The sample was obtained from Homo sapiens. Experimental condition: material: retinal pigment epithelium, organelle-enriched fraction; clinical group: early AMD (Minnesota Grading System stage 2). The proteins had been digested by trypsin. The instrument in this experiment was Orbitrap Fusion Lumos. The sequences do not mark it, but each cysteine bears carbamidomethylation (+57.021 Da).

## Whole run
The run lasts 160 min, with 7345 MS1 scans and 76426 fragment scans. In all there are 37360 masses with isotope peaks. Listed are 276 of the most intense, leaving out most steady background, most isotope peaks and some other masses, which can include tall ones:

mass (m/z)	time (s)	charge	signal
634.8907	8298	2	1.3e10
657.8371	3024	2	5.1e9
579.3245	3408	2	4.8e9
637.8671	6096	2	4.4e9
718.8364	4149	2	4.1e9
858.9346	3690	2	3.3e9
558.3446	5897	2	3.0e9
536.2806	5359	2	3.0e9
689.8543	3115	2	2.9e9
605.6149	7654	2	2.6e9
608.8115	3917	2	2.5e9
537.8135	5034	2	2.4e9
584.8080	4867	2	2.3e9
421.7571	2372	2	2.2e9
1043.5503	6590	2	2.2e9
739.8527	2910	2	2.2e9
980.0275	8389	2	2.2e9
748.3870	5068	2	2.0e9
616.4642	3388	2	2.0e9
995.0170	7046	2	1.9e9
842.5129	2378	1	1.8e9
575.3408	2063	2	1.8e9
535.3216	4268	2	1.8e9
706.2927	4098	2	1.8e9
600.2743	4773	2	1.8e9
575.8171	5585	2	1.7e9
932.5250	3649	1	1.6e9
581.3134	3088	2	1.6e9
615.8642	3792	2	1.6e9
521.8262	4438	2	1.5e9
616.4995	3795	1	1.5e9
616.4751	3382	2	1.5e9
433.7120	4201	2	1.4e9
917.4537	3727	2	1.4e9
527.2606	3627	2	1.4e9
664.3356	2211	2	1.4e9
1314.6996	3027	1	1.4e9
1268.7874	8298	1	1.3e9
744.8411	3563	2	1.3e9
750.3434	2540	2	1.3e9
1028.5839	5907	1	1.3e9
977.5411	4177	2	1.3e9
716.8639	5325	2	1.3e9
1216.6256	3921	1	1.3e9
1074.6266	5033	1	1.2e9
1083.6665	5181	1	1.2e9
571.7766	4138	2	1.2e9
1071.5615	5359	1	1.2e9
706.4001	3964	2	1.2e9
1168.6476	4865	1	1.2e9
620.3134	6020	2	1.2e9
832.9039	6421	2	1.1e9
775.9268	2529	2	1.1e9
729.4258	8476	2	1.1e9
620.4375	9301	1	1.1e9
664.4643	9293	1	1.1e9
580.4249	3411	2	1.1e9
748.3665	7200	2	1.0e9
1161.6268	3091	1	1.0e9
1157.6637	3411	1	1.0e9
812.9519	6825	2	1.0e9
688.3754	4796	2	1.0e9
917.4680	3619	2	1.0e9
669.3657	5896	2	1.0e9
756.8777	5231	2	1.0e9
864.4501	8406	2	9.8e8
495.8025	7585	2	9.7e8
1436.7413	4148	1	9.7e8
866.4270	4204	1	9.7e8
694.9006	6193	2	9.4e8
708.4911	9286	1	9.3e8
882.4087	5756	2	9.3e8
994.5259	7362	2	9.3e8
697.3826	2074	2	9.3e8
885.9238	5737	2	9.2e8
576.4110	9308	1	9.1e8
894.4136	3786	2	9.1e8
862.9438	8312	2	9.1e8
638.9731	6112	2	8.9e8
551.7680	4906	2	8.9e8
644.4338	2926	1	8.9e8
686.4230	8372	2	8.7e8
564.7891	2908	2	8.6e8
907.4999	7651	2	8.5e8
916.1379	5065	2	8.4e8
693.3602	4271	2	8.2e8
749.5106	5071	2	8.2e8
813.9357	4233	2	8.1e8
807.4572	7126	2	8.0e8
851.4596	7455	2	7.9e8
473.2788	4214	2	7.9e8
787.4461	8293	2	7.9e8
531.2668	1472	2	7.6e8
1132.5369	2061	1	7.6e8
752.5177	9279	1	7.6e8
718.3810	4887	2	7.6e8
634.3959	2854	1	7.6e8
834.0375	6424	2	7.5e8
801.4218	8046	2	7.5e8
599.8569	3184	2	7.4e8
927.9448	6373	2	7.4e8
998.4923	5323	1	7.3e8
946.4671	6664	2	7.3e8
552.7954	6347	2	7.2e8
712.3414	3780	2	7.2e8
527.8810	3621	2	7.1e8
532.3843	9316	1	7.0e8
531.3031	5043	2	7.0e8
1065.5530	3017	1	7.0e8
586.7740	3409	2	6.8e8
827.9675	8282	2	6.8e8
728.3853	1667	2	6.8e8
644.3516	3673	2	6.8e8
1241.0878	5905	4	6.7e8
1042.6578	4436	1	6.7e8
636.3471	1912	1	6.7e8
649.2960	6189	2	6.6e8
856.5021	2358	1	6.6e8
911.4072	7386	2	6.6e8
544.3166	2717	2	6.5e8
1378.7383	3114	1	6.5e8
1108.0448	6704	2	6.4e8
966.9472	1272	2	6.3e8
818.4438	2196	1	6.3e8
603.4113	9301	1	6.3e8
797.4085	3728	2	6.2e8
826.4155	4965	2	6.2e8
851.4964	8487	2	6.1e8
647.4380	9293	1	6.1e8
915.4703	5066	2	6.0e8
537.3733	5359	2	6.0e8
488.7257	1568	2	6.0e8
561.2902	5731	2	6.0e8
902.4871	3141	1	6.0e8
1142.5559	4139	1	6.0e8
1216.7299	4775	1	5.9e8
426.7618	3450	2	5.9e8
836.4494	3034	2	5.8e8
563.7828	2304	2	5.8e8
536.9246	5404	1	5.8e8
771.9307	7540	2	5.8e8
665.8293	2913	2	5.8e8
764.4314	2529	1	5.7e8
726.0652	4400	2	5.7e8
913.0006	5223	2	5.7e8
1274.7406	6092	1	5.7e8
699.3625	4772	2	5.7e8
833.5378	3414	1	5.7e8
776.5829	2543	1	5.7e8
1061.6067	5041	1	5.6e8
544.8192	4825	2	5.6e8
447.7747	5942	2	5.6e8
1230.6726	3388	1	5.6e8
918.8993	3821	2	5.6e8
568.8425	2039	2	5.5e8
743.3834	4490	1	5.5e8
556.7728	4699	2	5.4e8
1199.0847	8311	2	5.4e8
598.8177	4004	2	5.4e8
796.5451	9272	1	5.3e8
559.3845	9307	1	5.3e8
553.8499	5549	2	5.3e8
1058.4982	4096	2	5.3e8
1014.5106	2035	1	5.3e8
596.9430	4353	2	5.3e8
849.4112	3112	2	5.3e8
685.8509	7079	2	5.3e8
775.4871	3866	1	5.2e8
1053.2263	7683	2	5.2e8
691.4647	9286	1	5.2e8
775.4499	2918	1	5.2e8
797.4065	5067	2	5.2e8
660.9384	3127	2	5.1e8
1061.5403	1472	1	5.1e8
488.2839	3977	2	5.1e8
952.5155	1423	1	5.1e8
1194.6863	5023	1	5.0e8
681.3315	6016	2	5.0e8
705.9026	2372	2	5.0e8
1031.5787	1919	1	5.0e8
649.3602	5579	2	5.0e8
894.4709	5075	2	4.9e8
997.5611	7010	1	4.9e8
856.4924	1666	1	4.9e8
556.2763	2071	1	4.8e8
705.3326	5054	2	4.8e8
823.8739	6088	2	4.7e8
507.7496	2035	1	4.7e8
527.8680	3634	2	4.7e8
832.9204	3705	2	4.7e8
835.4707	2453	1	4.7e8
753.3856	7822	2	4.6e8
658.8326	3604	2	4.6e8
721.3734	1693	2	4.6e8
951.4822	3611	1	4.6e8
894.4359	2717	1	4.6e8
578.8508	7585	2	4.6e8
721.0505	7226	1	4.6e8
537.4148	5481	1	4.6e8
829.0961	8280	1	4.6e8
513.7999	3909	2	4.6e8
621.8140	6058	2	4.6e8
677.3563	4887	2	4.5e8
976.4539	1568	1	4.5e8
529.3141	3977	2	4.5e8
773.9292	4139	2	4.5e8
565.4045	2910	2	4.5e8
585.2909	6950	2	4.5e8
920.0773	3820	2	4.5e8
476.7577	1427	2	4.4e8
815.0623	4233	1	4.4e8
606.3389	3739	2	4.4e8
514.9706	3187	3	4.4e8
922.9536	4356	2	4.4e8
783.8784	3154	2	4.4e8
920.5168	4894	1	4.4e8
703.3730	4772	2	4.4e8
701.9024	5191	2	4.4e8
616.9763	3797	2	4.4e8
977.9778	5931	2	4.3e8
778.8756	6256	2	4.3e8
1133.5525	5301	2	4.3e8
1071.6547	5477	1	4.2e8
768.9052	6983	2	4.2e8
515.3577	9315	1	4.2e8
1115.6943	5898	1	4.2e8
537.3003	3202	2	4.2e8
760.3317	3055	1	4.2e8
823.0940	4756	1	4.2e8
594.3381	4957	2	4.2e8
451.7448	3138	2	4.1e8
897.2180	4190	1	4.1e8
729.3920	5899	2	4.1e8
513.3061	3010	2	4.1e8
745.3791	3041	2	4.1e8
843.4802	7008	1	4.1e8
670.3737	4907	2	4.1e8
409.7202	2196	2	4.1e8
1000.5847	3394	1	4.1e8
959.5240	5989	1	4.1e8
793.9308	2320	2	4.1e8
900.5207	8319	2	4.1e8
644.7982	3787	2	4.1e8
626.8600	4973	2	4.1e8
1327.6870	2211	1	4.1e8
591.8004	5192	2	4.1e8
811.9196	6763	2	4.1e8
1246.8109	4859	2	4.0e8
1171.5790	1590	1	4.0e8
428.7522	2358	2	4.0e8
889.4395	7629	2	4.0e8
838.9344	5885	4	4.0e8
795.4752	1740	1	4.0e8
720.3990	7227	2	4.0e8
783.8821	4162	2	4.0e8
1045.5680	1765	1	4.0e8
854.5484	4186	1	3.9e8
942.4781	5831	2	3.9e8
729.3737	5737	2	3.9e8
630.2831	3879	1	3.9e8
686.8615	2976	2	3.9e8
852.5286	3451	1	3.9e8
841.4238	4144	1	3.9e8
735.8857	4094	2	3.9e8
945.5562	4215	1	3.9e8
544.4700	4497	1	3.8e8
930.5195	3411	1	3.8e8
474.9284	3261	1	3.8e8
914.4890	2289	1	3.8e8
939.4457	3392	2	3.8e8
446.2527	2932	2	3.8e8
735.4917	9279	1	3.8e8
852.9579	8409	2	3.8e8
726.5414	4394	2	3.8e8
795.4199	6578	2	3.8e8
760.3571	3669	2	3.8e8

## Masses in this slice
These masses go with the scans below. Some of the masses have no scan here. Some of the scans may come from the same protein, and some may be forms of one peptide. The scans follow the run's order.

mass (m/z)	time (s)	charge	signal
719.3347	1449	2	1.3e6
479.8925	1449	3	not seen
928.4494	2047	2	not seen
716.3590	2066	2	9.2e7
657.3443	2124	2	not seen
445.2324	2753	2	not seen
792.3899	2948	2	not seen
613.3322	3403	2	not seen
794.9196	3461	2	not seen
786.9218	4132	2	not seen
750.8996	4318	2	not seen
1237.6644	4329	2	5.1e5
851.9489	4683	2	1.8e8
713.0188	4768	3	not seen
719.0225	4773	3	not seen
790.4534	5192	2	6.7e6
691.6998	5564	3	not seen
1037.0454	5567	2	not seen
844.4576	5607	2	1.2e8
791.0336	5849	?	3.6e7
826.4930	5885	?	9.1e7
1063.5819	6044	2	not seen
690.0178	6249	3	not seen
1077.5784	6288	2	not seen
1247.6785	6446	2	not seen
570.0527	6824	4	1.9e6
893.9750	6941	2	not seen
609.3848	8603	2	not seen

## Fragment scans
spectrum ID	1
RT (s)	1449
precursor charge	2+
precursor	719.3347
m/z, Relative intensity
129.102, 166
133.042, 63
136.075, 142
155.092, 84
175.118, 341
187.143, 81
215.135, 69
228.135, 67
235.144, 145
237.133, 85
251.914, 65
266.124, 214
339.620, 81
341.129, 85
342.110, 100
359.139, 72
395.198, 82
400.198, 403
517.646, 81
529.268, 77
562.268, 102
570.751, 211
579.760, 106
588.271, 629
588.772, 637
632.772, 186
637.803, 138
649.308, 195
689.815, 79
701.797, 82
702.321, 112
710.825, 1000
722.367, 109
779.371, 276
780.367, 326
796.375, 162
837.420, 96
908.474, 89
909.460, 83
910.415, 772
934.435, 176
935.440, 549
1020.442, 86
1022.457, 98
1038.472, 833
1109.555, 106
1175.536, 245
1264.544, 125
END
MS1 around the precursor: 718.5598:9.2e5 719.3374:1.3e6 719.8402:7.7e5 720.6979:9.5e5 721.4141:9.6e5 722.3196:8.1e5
Peptide call: YVHQNFSSHYR
How sure: 99%
Also possible: none found
Protein: Ras-related protein Rab-38 (RAB38, P57729)
Peak annotations:
- 136.075: Y immonium
- 175.118: y1
- 235.144: a2
- 237.133: VH internal
- 266.124: HQ internal
- 400.198: b3
- 562.268: y4
- 579.760: y9-NH3 2+
- 588.271: y9 2+
- 588.772: y9 2+ M+1
- 637.803: y10 2+
- 649.308: y5
- 710.825: p-NH3 2+
- 796.375: y6
- 910.415: y7
- 1038.472: y8
- 1175.536: y9

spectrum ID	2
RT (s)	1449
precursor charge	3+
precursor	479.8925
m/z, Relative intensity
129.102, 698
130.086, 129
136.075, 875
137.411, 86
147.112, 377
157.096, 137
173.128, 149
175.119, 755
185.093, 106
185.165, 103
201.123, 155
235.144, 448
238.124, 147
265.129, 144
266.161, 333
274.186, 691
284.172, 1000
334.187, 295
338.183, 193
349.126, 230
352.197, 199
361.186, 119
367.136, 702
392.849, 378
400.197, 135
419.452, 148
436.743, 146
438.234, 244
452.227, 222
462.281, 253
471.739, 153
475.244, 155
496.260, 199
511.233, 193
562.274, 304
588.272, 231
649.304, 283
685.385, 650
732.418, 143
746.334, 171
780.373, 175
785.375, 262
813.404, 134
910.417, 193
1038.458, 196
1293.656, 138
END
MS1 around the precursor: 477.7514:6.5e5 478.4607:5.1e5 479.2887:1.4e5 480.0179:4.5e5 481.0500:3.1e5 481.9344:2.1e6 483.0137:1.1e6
Same neutral mass as scan 1, at another charge and at about the same time. Recurring here: that scan's b3, y1, y4, y5, y7 and y9 2+.
Peptide call: YVHQNFSSHYR
How sure: 99%
Also possible: none found
Protein: Ras-related protein Rab-38 (RAB38, P57729)
Peak annotations:
- 136.075: Y immonium
- 175.119: y1
- 235.144: a2
- 238.124: y3 2+
- 338.183: y2
- 400.197: b3
- 475.244: y3
- 511.233: b4-NH3
- 562.274: y4
- 588.272: y9 2+
- 649.304: y5
- 910.417: y7

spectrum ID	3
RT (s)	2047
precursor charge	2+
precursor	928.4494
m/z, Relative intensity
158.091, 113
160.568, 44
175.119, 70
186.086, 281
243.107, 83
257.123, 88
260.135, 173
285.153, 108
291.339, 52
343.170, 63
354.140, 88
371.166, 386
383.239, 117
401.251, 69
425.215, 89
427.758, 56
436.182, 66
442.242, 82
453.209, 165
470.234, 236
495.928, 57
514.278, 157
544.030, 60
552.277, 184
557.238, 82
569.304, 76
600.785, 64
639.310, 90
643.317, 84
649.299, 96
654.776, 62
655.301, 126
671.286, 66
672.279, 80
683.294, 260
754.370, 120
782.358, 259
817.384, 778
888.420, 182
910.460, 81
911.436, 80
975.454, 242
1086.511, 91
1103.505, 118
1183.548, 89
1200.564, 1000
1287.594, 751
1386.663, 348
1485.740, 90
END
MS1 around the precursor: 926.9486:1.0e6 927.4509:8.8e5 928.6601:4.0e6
Peptide call: NAGQVVSPQSAPACVENK
How sure: 99%
Also possible: none found
Protein: Sodium-driven chloride bicarbonate exchanger (SLC4A10, Q6U841)
Peak annotations:
- 158.091: a2
- 186.086: b2
- 243.107: b3
- 257.123: AGQ internal
- 285.153: GQV internal
- 343.170: a4
- 354.140: b4-NH3
- 371.166: b4
- 442.242: a5
- 453.209: b5-NH3
- 470.234: b5
- 552.277: b6-NH3
- 557.238: PACVE internal
- 569.304: b6
- 600.785: y11 2+
- 639.310: b7-NH3
- 649.299: y5
- 817.384: y7
- 888.420: y8
- 975.454: y9
- 1103.505: y10
- 1200.564: y11
- 1287.594: y12
- 1386.663: y13
- 1485.740: y14

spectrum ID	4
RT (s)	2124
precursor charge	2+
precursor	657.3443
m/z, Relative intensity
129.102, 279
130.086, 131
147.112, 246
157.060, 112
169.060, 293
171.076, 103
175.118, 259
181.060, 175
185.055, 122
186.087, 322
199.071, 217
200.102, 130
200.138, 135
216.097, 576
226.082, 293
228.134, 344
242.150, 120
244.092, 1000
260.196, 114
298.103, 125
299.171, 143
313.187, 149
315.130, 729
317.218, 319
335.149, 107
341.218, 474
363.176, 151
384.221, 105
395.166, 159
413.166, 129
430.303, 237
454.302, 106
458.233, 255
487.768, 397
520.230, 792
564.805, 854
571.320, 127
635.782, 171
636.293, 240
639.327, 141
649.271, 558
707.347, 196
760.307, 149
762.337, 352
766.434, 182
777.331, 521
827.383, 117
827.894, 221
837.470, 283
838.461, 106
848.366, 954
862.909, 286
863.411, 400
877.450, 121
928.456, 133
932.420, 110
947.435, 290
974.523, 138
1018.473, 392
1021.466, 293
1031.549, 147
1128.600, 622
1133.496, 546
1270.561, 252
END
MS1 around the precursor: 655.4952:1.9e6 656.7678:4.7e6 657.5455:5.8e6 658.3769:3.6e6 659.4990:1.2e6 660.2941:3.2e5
Peptide call: GQPGHAYLETLK
How sure: 99%
Also possible: none found
Protein: Utrophin (UTRN, P46939)
Peak annotations:
- 129.102: y1-H2O
- 130.086: y1-NH3
- 147.112: y1
- 169.060: b2-NH3
- 186.087: b2
- 260.196: y2
- 363.176: PGHA internal
- 487.768: y8 2+
- 564.805: y10 2+
- 639.327: PGHAYL internal
- 766.434: y6
- 837.470: y7
- 974.523: y8
- 1031.549: y9
- 1128.600: y10
Likely co-fragmented peptide: NEAIQAAHDAVAQEGQCR, charge 3, m/z 656.64; its peaks: y1 175.118, b2 244.092, b3 315.130, y2 335.149, y4 520.230, y5 649.271, y6 777.331, y7 848.366, y8 947.435, y9 1018.473, b10 1021.466, y10 1133.496, y11 1270.561

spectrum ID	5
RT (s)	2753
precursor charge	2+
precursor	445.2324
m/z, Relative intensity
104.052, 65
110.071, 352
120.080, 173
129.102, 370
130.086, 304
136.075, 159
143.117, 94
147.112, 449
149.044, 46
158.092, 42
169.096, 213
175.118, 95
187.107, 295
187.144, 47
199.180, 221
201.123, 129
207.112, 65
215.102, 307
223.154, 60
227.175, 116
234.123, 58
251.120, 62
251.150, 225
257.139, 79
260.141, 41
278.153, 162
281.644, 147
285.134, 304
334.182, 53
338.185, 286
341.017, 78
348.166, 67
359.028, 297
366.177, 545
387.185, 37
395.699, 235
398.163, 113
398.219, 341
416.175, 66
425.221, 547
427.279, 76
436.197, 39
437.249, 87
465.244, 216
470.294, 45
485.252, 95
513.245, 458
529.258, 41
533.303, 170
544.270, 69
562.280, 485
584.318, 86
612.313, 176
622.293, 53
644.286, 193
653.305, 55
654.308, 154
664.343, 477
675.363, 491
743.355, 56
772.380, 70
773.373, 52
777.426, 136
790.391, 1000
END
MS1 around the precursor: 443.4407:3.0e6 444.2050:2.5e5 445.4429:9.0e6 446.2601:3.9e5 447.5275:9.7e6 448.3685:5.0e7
Peptide call: VDLHFMK
How sure: 99%
Also possible: none found
Protein: Sodium-driven chloride bicarbonate exchanger (SLC4A10, Q6U841) (or a close relative)
Peak annotations:
- 104.052: M immonium
- 110.071: H immonium
- 120.080: F immonium
- 129.102: y1-H2O
- 130.086: y1-NH3
- 147.112: y1
- 187.107: a2
- 215.102: b2
- 223.154: LH-CO internal
- 251.150: LH internal
- 257.139: HF-CO internal
- 260.141: y2-H2O
- 278.153: y2
- 281.644: y4 2+
- 285.134: HF internal
- 338.185: y5 2+
- 366.177: DLH internal
- 387.185: y6-NH3 2+
- 395.699: y6 2+
- 398.219: LHF internal
- 416.175: HFM internal
- 425.221: y3
- 437.249: a4
- 465.244: b4
- 513.245: DLHF internal
- 529.258: LHFM internal
- 544.270: y4-H2O
- 562.280: y4
- 584.318: a5
- 612.313: b5
- 675.363: y5
- 743.355: b6
- 772.380: y6-H2O
- 790.391: y6

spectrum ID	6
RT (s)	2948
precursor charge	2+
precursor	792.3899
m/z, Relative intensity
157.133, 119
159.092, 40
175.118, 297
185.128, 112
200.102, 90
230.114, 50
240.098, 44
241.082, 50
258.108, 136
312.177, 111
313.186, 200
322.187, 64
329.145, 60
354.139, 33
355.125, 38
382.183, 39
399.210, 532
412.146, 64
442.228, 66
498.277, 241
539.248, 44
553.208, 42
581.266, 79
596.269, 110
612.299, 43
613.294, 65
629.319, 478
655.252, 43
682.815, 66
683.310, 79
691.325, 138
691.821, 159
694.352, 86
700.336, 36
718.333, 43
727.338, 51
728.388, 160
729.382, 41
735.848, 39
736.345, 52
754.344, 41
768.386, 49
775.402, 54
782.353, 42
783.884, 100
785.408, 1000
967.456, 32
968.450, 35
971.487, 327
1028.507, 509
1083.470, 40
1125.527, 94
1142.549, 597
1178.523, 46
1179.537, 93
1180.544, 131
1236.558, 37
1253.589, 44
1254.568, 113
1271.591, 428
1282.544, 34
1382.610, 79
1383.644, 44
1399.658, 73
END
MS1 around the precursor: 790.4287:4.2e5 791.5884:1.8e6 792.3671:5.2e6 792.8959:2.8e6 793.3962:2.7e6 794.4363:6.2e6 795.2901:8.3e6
Peptide call: LAQENGWGVMVSHR
How sure: 99%
Also possible: none found
Protein: Gamma-enolase (ENO2, P09104)
Peak annotations:
- 157.133: a2
- 159.092: W immonium
- 175.118: y1
- 185.128: b2
- 200.102: AQ internal
- 230.114: QE-CO internal
- 240.098: QE-H2O internal
- 258.108: QE internal
- 312.177: y2
- 313.186: b3
- 329.145: AQE internal
- 382.183: y3-NH3
- 399.210: y3
- 442.228: b4
- 498.277: y4
- 539.248: b5-NH3
- 596.269: b6-NH3
- 613.294: b6
- 629.319: y5
- 691.325: y12-H2O 2+
- 691.821: y12-NH3 2+
- 700.336: y12 2+
- 727.338: y13-NH3 2+
- 728.388: y6
- 735.848: y13 2+
- 736.345: y13 2+ M+1
- 768.386: y7-NH3
- 782.353: b7-NH3
- 783.884: p-NH3 2+
- 785.408: y7
- 971.487: y8
- 1028.507: y9
- 1125.527: y10-NH3
- 1142.549: y10
- 1253.589: y11-H2O
- 1254.568: y11-NH3
- 1271.591: y11
- 1399.658: y12

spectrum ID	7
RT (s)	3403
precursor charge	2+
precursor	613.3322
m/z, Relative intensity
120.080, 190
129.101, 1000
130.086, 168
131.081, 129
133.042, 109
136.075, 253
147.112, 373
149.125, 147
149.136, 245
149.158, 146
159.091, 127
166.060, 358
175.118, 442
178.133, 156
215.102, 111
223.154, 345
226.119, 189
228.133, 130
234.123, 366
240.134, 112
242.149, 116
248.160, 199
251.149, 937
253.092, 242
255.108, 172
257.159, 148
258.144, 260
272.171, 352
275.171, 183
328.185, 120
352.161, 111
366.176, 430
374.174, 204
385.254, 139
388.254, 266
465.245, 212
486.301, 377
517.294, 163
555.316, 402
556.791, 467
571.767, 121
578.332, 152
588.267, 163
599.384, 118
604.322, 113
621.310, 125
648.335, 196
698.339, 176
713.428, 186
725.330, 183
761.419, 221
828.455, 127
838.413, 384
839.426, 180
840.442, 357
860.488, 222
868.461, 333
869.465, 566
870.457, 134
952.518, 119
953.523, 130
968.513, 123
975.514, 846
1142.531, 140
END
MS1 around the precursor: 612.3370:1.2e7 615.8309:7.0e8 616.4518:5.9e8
Peptide call: LHDVLMELQK
How sure: 99%
Also possible: none found
Protein: Utrophin (UTRN, P46939)
Peak annotations:
- 129.101: y1-H2O
- 130.086: y1-NH3
- 147.112: y1
- 223.154: a2
- 251.149: b2
- 257.159: y2-H2O
- 258.144: y2-NH3
- 275.171: y2
- 328.185: DVL internal
- 352.161: HDV internal
- 366.176: b3
- 374.174: LME internal
- 388.254: y3
- 465.245: b4
- 517.294: y4
- 556.791: y9 2+
- 578.332: b5
- 604.322: p-H2O 2+
- 648.335: y5
- 761.419: y6
- 838.413: b7
- 860.488: y7
- 975.514: y8

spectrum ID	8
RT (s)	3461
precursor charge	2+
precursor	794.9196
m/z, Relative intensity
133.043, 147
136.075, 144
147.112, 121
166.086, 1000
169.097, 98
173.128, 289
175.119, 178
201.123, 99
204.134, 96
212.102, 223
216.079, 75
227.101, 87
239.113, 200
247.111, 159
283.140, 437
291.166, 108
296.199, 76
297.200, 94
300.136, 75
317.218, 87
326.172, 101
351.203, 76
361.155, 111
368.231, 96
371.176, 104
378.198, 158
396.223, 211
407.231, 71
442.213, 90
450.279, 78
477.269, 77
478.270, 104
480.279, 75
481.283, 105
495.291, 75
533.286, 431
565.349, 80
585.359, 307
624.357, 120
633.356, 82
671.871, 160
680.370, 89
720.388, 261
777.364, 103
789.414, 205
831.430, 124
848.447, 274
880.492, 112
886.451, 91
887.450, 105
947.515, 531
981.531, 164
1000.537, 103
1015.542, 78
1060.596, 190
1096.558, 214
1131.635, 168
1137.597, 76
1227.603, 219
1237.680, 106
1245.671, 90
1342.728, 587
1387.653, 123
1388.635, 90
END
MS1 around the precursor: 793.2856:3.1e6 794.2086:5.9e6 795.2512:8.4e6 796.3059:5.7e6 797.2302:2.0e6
Peptide call: VM(ox)PNAIVQSVGVSSGK
How sure: 99%
Also possible: none found
Protein: Apoptosis-inducing factor 1, mitochondrial (AIFM1, O95831)
Peak annotations:
- 147.112: y1
- 204.134: y2
- 247.111: b2
- 283.140: PNA internal
- 291.166: y3
- 378.198: y4
- 396.223: PNAI internal
- 477.269: y5
- 495.291: PNAIV internal
- 633.356: y7
- 671.871: y14 2+
- 720.388: y8
- 848.447: y9
- 947.515: y10
- 1060.596: y11
- 1131.635: y12
- 1245.671: y13
- 1342.728: y14

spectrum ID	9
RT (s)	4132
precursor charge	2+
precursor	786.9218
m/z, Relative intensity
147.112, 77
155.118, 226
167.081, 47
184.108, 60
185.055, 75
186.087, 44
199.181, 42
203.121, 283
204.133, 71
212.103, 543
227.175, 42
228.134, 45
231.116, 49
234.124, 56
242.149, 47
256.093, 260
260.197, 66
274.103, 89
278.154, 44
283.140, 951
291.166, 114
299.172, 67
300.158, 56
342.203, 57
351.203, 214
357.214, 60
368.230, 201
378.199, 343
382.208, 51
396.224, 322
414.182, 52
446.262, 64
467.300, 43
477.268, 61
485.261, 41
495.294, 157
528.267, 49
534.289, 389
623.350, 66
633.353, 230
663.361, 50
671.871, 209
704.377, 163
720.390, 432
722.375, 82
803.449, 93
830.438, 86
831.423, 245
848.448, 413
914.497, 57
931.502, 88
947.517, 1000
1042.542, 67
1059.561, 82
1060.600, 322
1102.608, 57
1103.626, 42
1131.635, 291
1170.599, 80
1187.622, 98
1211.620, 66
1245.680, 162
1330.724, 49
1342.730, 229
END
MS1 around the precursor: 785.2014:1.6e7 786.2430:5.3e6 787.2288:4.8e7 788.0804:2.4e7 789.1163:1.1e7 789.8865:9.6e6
Against scan 8, this peptide measures about 16.00 Da lighter. Recurring here: that scan's y8, y9, y10, y11, y12, y13, y14 and y14 2+. Moved by the same mass: scan 8's b2 to 231.116.
Peptide call: VMPNAIVQSVGVSSGK
How sure: 99%
Also possible: none found
Protein: Apoptosis-inducing factor 1, mitochondrial (AIFM1, O95831)
Peak annotations:
- 147.112: y1
- 184.108: PN-CO internal
- 186.087: NA internal
- 203.121: a2
- 204.133: y2
- 212.103: PN internal
- 228.134: VQ internal
- 231.116: b2
- 283.140: PNA internal
- 291.166: y3
- 299.172: NAI internal
- 378.199: y4
- 396.224: PNAI internal
- 414.182: MPNA internal
- 477.268: y5
- 495.294: PNAIV internal
- 534.289: y6
- 623.350: y13 2+
- 633.353: y7
- 663.361: y14-NH3 2+
- 671.871: y14 2+
- 720.390: y8
- 830.438: y9-H2O
- 831.423: y9-NH3
- 848.448: y9
- 947.517: y10
- 1060.600: y11
- 1131.635: y12
- 1245.680: y13
- 1342.730: y14
Likely co-fragmented peptide: DSAIQQQVANLQMK, charge 2, m/z 787.40; its peaks: b3 274.103, y2 278.154, y6 704.377, y7 803.449, y8 931.502, y9 1059.561, y10 1187.622

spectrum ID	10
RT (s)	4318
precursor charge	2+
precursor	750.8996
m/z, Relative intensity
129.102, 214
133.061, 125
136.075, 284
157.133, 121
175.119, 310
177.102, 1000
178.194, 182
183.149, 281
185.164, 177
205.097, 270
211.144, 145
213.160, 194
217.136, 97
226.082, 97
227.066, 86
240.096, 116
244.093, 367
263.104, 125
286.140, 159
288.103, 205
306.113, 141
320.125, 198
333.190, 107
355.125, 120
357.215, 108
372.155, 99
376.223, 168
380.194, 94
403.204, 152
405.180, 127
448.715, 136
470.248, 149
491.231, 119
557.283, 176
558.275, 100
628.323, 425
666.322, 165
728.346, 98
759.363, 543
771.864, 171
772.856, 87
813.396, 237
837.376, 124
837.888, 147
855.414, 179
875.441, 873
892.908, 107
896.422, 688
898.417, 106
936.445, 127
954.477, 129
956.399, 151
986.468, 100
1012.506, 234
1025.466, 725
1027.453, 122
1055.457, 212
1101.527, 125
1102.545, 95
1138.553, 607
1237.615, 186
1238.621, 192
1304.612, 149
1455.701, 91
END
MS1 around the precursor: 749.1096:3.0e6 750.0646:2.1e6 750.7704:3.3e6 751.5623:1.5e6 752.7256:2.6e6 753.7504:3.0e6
Peptide call: LVYIHPFIDGNGR
How sure: 99%
Also possible: none found
Protein: Protein adenylyltransferase FICD (FICD, Q9BVA6)
Peak annotations:
- 136.075: Y immonium
- 175.119: y1
- 185.164: a2
- 213.160: b2
- 376.223: b3
- 403.204: y4
- 875.441: y8
- 1012.506: y9
Likely co-fragmented peptide: GFDQQMSSMVIEHMASHGTR, charge 3, m/z 750.33; its peaks: b2 205.097, b3 320.125, y3 333.190, y4 470.248, y5 557.283, y7 759.363, y8 896.422, y11 1237.615

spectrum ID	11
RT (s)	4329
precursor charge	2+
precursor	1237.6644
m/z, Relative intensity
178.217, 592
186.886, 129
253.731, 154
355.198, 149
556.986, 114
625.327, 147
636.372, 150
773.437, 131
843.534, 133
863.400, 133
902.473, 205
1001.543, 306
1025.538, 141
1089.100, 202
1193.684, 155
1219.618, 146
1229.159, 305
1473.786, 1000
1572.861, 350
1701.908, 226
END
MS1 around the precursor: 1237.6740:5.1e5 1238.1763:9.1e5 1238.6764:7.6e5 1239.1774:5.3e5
Peptide call: APEKPLHEVPSGNSLLSSETILR
How sure: 60%
Also possible: none found
Protein: SH3 domain-containing kinase-binding protein 1 (SH3KBP1, Q96B97), if the peptide is right
Peak annotations:
- 355.198: PEK internal
- 636.372: b6
- 773.437: b7
- 902.473: b8
- 1001.543: b9
- 1089.100: y20 2+
- 1229.159: p-NH3 2+
- 1473.786: y14
- 1572.861: y15
- 1701.908: y16

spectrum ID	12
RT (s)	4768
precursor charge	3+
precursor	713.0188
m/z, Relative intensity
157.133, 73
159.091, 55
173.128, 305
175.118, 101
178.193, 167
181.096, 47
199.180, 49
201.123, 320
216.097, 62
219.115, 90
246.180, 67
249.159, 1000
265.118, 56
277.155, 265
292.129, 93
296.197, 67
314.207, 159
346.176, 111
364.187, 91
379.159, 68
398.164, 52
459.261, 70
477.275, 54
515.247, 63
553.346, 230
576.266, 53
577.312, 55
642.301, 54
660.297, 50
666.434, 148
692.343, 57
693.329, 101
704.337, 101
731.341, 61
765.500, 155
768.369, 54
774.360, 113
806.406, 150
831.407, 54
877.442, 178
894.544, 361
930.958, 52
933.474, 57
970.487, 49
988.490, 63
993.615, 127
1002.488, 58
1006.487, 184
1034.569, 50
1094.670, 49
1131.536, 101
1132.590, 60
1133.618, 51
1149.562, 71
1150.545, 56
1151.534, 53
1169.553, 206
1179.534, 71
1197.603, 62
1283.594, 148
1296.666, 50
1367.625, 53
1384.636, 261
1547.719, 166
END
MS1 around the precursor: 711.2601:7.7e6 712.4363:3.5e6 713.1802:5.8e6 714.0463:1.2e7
Peptide call: YISLIYTNYEAGKD(-h2o)DYVK
How sure: 45%
Also possible: YISLIYTNYEAGKDD(-h2o)YVK (confidence 45%)
The peaks do not settle the modification site.
Protein: Glutathione S-transferase P (GSTP1, P09211)
Peak annotations for the leading candidate:
- 173.128: IS-CO internal
- 201.123: IS internal
- 216.097: TN internal
- 246.180: y2
- 249.159: a2
- 265.118: YT internal
- 277.155: b2
- 296.197: ISL-H2O internal
- 314.207: ISL internal
- 346.176: b3-H2O
- 364.187: b3
- 459.261: b4-H2O
- 477.275: b4
- 576.266: y10-H2O 2+
- 642.301: y11 2+
- 774.360: y13 2+
- 806.406: y7
- 877.442: y8
- 930.958: y16 2+
- 1006.487: y9
- 1151.534: y10-H2O
- 1169.553: y10
- 1283.594: y11
- 1367.625: y12-NH3
- 1384.636: y12
- 1547.719: y13

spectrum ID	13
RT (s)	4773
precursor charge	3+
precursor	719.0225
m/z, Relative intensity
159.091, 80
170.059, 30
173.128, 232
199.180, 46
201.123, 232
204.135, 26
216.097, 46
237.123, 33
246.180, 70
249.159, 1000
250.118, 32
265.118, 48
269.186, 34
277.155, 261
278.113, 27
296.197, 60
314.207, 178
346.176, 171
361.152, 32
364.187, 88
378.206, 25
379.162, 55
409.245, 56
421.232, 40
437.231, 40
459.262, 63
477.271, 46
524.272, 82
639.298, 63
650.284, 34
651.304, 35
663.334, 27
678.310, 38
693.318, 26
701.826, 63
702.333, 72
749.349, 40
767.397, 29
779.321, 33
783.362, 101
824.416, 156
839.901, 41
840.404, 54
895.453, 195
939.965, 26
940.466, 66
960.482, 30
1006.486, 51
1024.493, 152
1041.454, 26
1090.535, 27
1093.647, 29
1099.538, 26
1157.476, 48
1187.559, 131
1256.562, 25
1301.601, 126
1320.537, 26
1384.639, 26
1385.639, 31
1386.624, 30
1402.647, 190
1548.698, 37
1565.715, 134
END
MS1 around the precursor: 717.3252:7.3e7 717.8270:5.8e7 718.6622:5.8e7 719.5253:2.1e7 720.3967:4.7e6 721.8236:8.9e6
Peptide call: YISLIYTNYEAGKDDYVK
How sure: 99%
Also possible: none found
Protein: Glutathione S-transferase P (GSTP1, P09211)
Peak annotations:
- 173.128: IS-CO internal
- 201.123: IS internal
- 216.097: TN internal
- 237.123: YT-CO internal
- 246.180: y2
- 249.159: a2
- 250.118: NY-CO internal
- 265.118: YT internal
- 277.155: b2
- 278.113: NY internal
- 296.197: ISL-H2O internal
- 314.207: ISL internal
- 346.176: b3-H2O
- 361.152: YTN-H2O internal
- 364.187: b3
- 379.162: YTN internal
- 409.245: y3
- 459.262: b4-H2O
- 477.271: b4
- 524.272: y4
- 639.298: y5
- 651.304: y11 2+
- 693.318: y12-NH3 2+
- 701.826: y12 2+
- 702.333: y12 2+ M+1
- 767.397: y6
- 783.362: y13 2+
- 824.416: y7
- 839.901: y14 2+
- 840.404: y14 2+ M+1
- 895.453: y8
- 939.965: y16 2+
- 1006.486: y9-H2O
- 1024.493: y9
- 1187.559: y10
- 1301.601: y11
- 1384.639: y12-H2O
- 1385.639: y12-H2O M+1
- 1402.647: y12
- 1548.698: y13-NH3
- 1565.715: y13

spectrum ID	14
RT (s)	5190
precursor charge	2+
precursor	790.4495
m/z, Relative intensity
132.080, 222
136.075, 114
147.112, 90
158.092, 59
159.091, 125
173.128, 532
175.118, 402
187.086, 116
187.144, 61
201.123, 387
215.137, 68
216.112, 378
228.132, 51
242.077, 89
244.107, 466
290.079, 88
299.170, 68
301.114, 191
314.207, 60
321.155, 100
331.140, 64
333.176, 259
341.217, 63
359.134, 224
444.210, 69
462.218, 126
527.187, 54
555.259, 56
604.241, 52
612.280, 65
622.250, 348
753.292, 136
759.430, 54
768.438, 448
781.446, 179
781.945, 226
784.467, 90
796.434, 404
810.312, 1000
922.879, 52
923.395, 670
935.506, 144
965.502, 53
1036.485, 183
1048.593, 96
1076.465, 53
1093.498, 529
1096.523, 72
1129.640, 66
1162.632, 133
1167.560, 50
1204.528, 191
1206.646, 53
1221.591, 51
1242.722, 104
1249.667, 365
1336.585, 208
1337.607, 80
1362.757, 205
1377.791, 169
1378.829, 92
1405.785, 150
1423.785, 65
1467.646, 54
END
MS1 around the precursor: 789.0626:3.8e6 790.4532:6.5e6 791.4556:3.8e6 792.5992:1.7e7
Peptide call: TVISNLRPFTLYR
How sure: 99%
Also possible: none found
Protein: Insulin-like growth factor 1 receptor (IGF1R, P08069)
Peak annotations:
- 136.075: Y immonium
- 158.092: y1-NH3
- 173.128: a2
- 175.118: y1
- 201.123: b2
- 314.207: b3
- 321.155: y2-NH3
- 781.446: p-H2O 2+
- 781.945: p-NH3 2+
- 784.467: b7
- 796.434: y6
- 935.506: y7-NH3
- 1048.593: y8-NH3
- 1129.640: b10
- 1162.632: y9-NH3
- 1242.722: b11
- 1249.667: y10-NH3
- 1362.757: y11-NH3
- 1377.791: a12
- 1405.785: b12
Likely co-fragmented peptide: GWDQGLLGMCEGEK, charge 2, m/z 790.35; its peaks: y1 147.112, b2 244.107, y3 333.176, b3 359.134, y4 462.218, y5 622.250, y6 753.292, y7 810.312, y8 923.395, y9 1036.485, y10 1093.498, y12 1336.585

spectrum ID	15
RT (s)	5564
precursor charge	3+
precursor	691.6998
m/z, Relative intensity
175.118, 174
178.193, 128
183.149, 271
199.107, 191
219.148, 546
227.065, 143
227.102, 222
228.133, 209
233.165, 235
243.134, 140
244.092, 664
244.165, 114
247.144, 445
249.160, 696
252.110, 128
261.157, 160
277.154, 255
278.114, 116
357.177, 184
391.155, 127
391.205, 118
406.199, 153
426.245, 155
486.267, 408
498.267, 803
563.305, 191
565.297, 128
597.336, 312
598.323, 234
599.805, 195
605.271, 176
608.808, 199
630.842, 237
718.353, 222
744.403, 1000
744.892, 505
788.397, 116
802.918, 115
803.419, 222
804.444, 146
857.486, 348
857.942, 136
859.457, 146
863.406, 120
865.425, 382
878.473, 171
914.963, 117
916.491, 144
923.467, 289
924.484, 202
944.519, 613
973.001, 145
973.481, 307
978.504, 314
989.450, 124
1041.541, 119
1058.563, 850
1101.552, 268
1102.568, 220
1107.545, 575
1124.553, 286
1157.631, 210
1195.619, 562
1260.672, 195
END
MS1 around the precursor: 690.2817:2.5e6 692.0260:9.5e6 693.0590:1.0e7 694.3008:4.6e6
Peptide call: KVFENFLHNSIFVPRPE
How sure: 99%
Also possible: none found
Protein: Insulin-like growth factor 1 receptor (IGF1R, P08069)
Peak annotations:
- 227.102: y2-H2O
- 486.267: b4-H2O
- 498.267: y4
- 565.297: b9 2+
- 597.336: y5
- 599.805: b10-H2O 2+
- 608.808: b10 2+
- 744.403: y6
- 857.486: y7
- 878.473: b7
- 923.467: y15 2+
- 944.519: y8
- 973.001: y16 2+
- 1041.541: y9-NH3
- 1058.563: y9
- 1195.619: y10

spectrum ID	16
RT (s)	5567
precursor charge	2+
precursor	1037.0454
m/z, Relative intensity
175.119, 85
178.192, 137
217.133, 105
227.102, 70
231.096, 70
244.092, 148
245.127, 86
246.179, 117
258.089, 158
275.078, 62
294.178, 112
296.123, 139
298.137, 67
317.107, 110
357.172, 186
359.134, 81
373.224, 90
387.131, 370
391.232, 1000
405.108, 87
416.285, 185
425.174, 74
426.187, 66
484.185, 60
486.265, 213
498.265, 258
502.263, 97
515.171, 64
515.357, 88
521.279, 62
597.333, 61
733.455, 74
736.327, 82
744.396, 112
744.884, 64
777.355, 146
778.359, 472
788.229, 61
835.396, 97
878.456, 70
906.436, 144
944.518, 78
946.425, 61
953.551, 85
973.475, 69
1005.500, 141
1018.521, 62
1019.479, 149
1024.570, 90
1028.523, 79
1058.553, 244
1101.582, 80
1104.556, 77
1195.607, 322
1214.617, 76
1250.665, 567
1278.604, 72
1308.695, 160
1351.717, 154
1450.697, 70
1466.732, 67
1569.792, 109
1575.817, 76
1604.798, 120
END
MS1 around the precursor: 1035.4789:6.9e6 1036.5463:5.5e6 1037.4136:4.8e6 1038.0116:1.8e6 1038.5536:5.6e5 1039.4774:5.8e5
Same neutral mass as scan 15, at another charge and at about the same time. The peaks in common include that scan's b7, y4, y5, y6, y8, y9 and y10.
Peptide call: KVFENFLHNSIFVPRPE
How sure: 99%
Also possible: none found
Protein: Insulin-like growth factor 1 receptor (IGF1R, P08069)
Peak annotations:
- 227.102: y2-H2O
- 486.265: b4-H2O
- 498.265: y4
- 521.279: y9-NH3 2+
- 597.333: y5
- 744.396: y6
- 878.456: b7
- 944.518: y8
- 1028.523: p-NH3 2+
- 1058.553: y9
- 1195.607: y10
- 1308.695: y11
- 1569.792: y13
- 1575.817: b13

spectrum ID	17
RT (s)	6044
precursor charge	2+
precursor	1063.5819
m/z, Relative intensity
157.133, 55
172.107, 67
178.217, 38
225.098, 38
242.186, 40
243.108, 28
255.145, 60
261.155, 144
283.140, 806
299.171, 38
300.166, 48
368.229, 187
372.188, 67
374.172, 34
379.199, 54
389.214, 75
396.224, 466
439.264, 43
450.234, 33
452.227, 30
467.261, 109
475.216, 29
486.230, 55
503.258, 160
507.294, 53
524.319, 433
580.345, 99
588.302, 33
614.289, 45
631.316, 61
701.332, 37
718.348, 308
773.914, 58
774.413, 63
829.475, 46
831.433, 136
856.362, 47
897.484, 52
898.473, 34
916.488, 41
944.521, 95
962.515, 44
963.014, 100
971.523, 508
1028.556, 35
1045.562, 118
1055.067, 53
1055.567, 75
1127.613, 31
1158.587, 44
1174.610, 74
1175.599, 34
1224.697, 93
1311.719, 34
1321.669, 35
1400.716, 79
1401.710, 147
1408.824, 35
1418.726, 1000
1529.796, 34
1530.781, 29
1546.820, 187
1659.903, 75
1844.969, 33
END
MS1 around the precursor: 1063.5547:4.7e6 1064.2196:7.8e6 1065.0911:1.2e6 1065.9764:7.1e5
Peptide call: ALPGQLKPFETLLSQNQGGK
How sure: 99%
Also possible: none found
Protein: Glutathione S-transferase P (GSTP1, P09211)
Peak annotations:
- 157.133: a2
- 242.186: LK internal
- 243.108: QN internal
- 261.155: y3
- 283.140: PGQ internal
- 299.171: GQL internal
- 372.188: y4-NH3
- 374.172: PFE internal
- 389.214: y4
- 396.224: LPGQ internal
- 439.264: a5
- 450.234: b5-NH3
- 467.261: b5
- 475.216: PFET internal
- 486.230: y5-NH3
- 503.258: y5
- 524.319: PGQLK internal
- 580.345: b6
- 588.302: PFETL internal
- 614.289: y6-NH3
- 631.316: y6
- 718.348: y7
- 773.914: y14 2+
- 774.413: y14 2+ M+1
- 831.433: y8
- 944.521: y9
- 962.515: y18-H2O 2+
- 963.014: y18-NH3 2+
- 971.523: y18 2+
- 1045.562: y10
- 1055.067: p-NH3 2+
- 1055.567: p-NH3 2+ M+1
- 1174.610: y11
- 1321.669: y12
- 1400.716: y13-H2O
- 1401.710: y13-NH3
- 1408.824: b13
- 1418.726: y13
- 1529.796: y14-NH3
- 1546.820: y14
- 1659.903: y15

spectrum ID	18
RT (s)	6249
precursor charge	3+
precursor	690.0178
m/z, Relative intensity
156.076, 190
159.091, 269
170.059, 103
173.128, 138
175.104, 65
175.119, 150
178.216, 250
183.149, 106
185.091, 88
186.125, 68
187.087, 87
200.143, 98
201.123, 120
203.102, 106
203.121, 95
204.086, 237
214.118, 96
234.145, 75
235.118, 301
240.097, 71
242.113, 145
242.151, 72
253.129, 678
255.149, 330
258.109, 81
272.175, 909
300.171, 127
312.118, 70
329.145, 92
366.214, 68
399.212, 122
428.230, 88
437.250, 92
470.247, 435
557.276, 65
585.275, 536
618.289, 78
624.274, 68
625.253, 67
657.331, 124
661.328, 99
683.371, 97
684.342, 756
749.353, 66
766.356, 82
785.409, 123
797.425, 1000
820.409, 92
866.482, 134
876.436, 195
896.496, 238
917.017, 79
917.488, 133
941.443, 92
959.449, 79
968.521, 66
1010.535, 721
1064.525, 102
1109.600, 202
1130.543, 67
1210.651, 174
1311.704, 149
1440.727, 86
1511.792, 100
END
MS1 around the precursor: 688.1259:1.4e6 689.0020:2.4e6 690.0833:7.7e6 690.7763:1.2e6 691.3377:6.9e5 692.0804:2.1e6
Peptide call: WIQEAETTVNVLVDASHR
How sure: 99%
Also possible: none found
Protein: Utrophin (UTRN, P46939)
Peak annotations:
- 159.091: W immonium
- 173.128: TV-CO internal
- 175.119: y1
- 185.091: TT-H2O internal
- 186.125: VN-CO internal
- 201.123: TV internal
- 203.102: TT internal
- 214.118: VN internal
- 240.097: QE-H2O internal
- 242.151: IQ internal
- 258.109: QE internal
- 272.175: a2
- 300.171: b2
- 329.145: QEA internal
- 399.212: y3
- 428.230: b3
- 470.247: y4
- 557.276: b4
- 585.275: y5
- 684.342: y6
- 797.425: y7
- 876.436: y16-NH3 2+
- 896.496: y8
- 941.443: b8-H2O
- 959.449: b8
- 1010.535: y9
- 1109.600: y10
- 1210.651: y11
- 1311.704: y12
- 1440.727: y13
- 1511.792: y14

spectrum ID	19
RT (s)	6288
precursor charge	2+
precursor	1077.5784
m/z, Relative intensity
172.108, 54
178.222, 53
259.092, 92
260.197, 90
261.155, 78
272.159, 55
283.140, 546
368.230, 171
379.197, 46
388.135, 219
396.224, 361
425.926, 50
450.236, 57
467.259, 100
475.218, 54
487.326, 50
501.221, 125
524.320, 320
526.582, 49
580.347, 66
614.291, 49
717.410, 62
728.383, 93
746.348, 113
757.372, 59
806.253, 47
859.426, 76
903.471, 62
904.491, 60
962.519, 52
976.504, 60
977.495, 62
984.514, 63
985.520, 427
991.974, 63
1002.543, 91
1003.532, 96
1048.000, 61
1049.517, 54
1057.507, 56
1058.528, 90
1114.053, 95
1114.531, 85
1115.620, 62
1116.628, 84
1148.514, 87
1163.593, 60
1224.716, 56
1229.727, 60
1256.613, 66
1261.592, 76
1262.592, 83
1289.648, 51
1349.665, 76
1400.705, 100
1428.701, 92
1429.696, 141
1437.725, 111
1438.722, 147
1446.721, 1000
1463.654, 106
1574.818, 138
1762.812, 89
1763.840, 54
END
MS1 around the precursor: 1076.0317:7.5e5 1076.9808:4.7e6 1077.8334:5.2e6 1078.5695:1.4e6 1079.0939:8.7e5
Peptide call: ALPGQLKPFETLLS(fo)QNQGGK
How sure: 40%
Also possible: none found
Protein: Glutathione S-transferase P (GSTP1, P09211), if the peptide is right
Peak annotations:
- 261.155: y3
- 283.140: PGQ internal
- 396.224: LPGQ internal
- 450.236: b5-NH3
- 467.259: b5
- 475.218: PFET internal
- 524.320: PGQLK internal
- 580.347: b6
- 614.291: y6-NH3
- 746.348: y7
- 859.426: y8
- 985.520: y18 2+
- 1349.665: y12
- 1428.701: y13-H2O
- 1429.696: y13-NH3
- 1446.721: y13
- 1574.818: y14

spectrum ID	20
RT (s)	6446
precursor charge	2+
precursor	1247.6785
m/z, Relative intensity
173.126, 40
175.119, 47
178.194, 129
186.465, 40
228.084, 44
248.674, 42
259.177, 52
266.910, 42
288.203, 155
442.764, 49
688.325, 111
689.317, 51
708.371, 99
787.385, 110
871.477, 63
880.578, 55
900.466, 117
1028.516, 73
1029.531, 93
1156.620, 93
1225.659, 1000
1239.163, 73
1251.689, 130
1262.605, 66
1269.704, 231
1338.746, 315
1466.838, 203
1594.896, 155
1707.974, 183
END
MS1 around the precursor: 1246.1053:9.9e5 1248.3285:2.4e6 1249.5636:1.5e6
Peptide call: SLKDEDVLQKLPVGTTATLYFR
How sure: 90%
Also possible: none found
Protein: Very-long-chain enoyl-CoA reductase (TECR, Q9NZ01)
Peak annotations:
- 173.126: a2
- 175.119: y1
- 688.325: b6
- 787.385: b7
- 871.477: y7
- 900.466: b8
- 1028.516: b9
- 1029.531: y9
- 1156.620: b10
- 1225.659: y11
- 1239.163: p-NH3 2+
- 1251.689: b11-H2O
- 1269.704: b11
- 1338.746: y12
- 1466.838: y13
- 1594.896: y14
- 1707.974: y15

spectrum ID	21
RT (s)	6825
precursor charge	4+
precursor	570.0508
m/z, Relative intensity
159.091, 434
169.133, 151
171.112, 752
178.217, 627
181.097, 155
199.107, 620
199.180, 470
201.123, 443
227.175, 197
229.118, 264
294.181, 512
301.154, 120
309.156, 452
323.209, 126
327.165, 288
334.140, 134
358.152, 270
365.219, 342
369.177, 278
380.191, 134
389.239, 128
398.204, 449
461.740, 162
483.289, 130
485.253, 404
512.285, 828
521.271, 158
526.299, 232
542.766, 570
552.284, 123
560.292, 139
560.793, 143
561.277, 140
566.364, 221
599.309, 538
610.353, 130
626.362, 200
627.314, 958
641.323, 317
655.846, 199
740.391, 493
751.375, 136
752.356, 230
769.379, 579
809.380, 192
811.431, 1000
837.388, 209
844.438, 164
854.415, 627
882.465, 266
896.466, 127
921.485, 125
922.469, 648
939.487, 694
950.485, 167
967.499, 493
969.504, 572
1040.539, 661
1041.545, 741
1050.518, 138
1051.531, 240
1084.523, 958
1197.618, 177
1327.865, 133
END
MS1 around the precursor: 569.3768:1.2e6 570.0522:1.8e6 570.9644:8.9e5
Peptide call: NGWKPVGDLLIDSLQDHIEK
How sure: 99%
Also possible: none found
Protein: Utrophin (UTRN, P46939)
Peak annotations:
- 159.091: W immonium
- 358.152: b3
- 369.177: PVGD internal
- 380.191: HIE internal
- 389.239: y3
- 485.253: y8 2+
- 526.299: y4
- 542.766: y9 2+
- 599.309: y10 2+
- 641.323: y5
- 655.846: y11 2+
- 751.375: y6-H2O
- 752.356: y6-NH3
- 769.379: y6
- 837.388: b8-NH3
- 854.415: b8
- 882.465: y7
- 896.466: y16 2+
- 967.499: b9
- 969.504: y8
- 1084.523: y9
- 1197.618: y10

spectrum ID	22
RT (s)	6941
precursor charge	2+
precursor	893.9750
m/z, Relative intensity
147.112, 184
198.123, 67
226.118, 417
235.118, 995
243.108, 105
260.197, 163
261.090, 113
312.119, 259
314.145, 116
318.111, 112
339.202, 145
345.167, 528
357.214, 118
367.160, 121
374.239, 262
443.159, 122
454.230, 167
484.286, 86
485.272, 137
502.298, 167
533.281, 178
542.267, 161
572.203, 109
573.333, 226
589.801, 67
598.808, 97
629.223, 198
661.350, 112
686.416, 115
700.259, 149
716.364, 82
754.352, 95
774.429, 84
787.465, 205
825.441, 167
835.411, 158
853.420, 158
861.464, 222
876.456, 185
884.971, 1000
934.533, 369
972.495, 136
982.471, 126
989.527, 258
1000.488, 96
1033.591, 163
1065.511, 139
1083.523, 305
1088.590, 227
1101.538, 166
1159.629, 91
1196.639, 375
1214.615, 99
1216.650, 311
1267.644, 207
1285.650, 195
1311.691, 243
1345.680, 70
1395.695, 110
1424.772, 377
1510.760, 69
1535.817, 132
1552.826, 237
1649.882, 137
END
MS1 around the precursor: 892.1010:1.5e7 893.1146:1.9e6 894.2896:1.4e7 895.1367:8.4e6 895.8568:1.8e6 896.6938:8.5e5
Peptide call: HPQLDYVFTLAQNLK
How sure: 99%
Also possible: none found
Protein: Utrophin (UTRN, P46939)
Peak annotations:
- 147.112: y1
- 198.123: PQ-CO internal
- 226.118: PQ internal
- 235.118: b2
- 243.108: QN internal
- 260.197: y2
- 314.145: AQN internal
- 339.202: PQL internal
- 345.167: b3-H2O
- 357.214: y3-NH3
- 374.239: y3
- 454.230: PQLD internal
- 484.286: y4-H2O
- 485.272: y4-NH3
- 502.298: y4
- 542.267: b9-H2O 2+
- 573.333: y5
- 598.808: b10-H2O 2+
- 686.416: y6
- 716.364: PQLDYV internal
- 754.352: b6
- 787.465: y7
- 825.441: y14 2+
- 835.411: b7-H2O
- 853.420: b7
- 884.971: p-H2O 2+
- 934.533: y8
- 972.495: a8
- 982.471: b8-H2O
- 1000.488: b8
- 1033.591: y9
- 1083.523: b9-H2O
- 1101.538: b9
- 1214.615: b10
- 1267.644: b11-H2O
- 1285.650: b11
- 1311.691: y11
- 1395.695: b12-H2O
- 1424.772: y12
- 1535.817: y13-NH3
- 1552.826: y13
- 1649.882: y14

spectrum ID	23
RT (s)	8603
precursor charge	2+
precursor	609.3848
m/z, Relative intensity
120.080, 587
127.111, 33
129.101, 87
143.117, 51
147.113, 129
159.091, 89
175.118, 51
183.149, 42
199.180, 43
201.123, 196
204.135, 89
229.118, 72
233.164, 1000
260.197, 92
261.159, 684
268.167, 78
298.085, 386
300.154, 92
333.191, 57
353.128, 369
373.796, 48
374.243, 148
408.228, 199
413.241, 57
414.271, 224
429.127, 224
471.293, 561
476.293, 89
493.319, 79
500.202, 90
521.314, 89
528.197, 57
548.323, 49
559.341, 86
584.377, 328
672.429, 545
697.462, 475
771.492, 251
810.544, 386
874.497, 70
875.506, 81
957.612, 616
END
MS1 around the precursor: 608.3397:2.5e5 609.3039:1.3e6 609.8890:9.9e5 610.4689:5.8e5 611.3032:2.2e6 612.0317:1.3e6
Peptide call: FLFILLGPLGK
How sure: 99%
Also possible: none found
Protein: Sodium-driven chloride bicarbonate exchanger (SLC4A10, Q6U841)
Peak annotations:
- 120.080: F immonium
- 129.101: y1-H2O
- 147.113: y1
- 204.135: y2
- 233.164: a2
- 261.159: b2
- 268.167: LGP internal
- 374.243: LFI internal
- 408.228: b3
- 414.271: y4
- 471.293: y5
- 493.319: a4
- 521.314: b4
- 584.377: y6
- 697.462: y7
- 810.544: y8
- 957.612: y9

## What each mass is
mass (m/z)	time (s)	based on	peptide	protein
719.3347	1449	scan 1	YVHQNFSSHYR	RAB38
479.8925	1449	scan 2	YVHQNFSSHYR	RAB38
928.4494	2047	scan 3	NAGQVVSPQSAPACVENK	SLC4A10
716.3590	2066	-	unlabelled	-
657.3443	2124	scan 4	GQPGHAYLETLK	UTRN
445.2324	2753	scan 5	VDLHFMK	SLC4A10 (or a close relative)
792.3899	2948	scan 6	LAQENGWGVMVSHR	ENO2
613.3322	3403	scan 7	LHDVLMELQK	UTRN
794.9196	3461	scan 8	VM(ox)PNAIVQSVGVSSGK	AIFM1
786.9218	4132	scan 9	VMPNAIVQSVGVSSGK	AIFM1
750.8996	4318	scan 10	LVYIHPFIDGNGR	FICD
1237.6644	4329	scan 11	APEKPLHEVPSGNSLLSSETILR (uncertain)	SH3KBP1, if the peptide is right
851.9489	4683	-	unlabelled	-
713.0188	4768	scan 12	YISLIYTNYEAGKD(-h2o)DYVK (site uncertain)	GSTP1
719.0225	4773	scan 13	YISLIYTNYEAGKDDYVK	GSTP1
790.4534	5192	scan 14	TVISNLRPFTLYR	IGF1R
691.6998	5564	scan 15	KVFENFLHNSIFVPRPE	IGF1R
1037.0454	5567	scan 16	KVFENFLHNSIFVPRPE	IGF1R
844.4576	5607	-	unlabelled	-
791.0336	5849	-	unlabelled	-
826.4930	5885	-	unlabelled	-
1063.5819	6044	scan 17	ALPGQLKPFETLLSQNQGGK	GSTP1
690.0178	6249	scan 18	WIQEAETTVNVLVDASHR	UTRN
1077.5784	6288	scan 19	ALPGQLKPFETLLS(fo)QNQGGK (only a guess)	GSTP1, if the peptide is right
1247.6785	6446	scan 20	SLKDEDVLQKLPVGTTATLYFR	TECR
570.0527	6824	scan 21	NGWKPVGDLLIDSLQDHIEK	UTRN
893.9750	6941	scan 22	HPQLDYVFTLAQNLK	UTRN
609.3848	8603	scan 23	FLFILLGPLGK	SLC4A10

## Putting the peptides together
- Scans 3, 5 and 23: 3 peptides of Sodium-driven chloride bicarbonate exchanger (SLC4A10, Q6U841). These scans cover residues 255-272, 317-323 and 370-380 of its 1118 residues. 1 of the peptides could also come from a close relative.
- Scans 4, 7, 18, 21 and 22: 5 peptides of Utrophin (UTRN, P46939). These scans cover residues 415-424, 906-917, 2280-2294, 2458-2475 and 2715-2734 of its 3433 residues.
- Scans 12, 13 and 17: 2 peptides of Glutathione S-transferase P (GSTP1, P09211). These scans cover residues 104-141 of its 210 residues. Scan 19 may belong here too.
- Scans 14, 15 and 16: 2 peptides of Insulin-like growth factor 1 receptor (IGF1R, P08069). These scans cover residues 720-736 and 788-800 of its 1367 residues.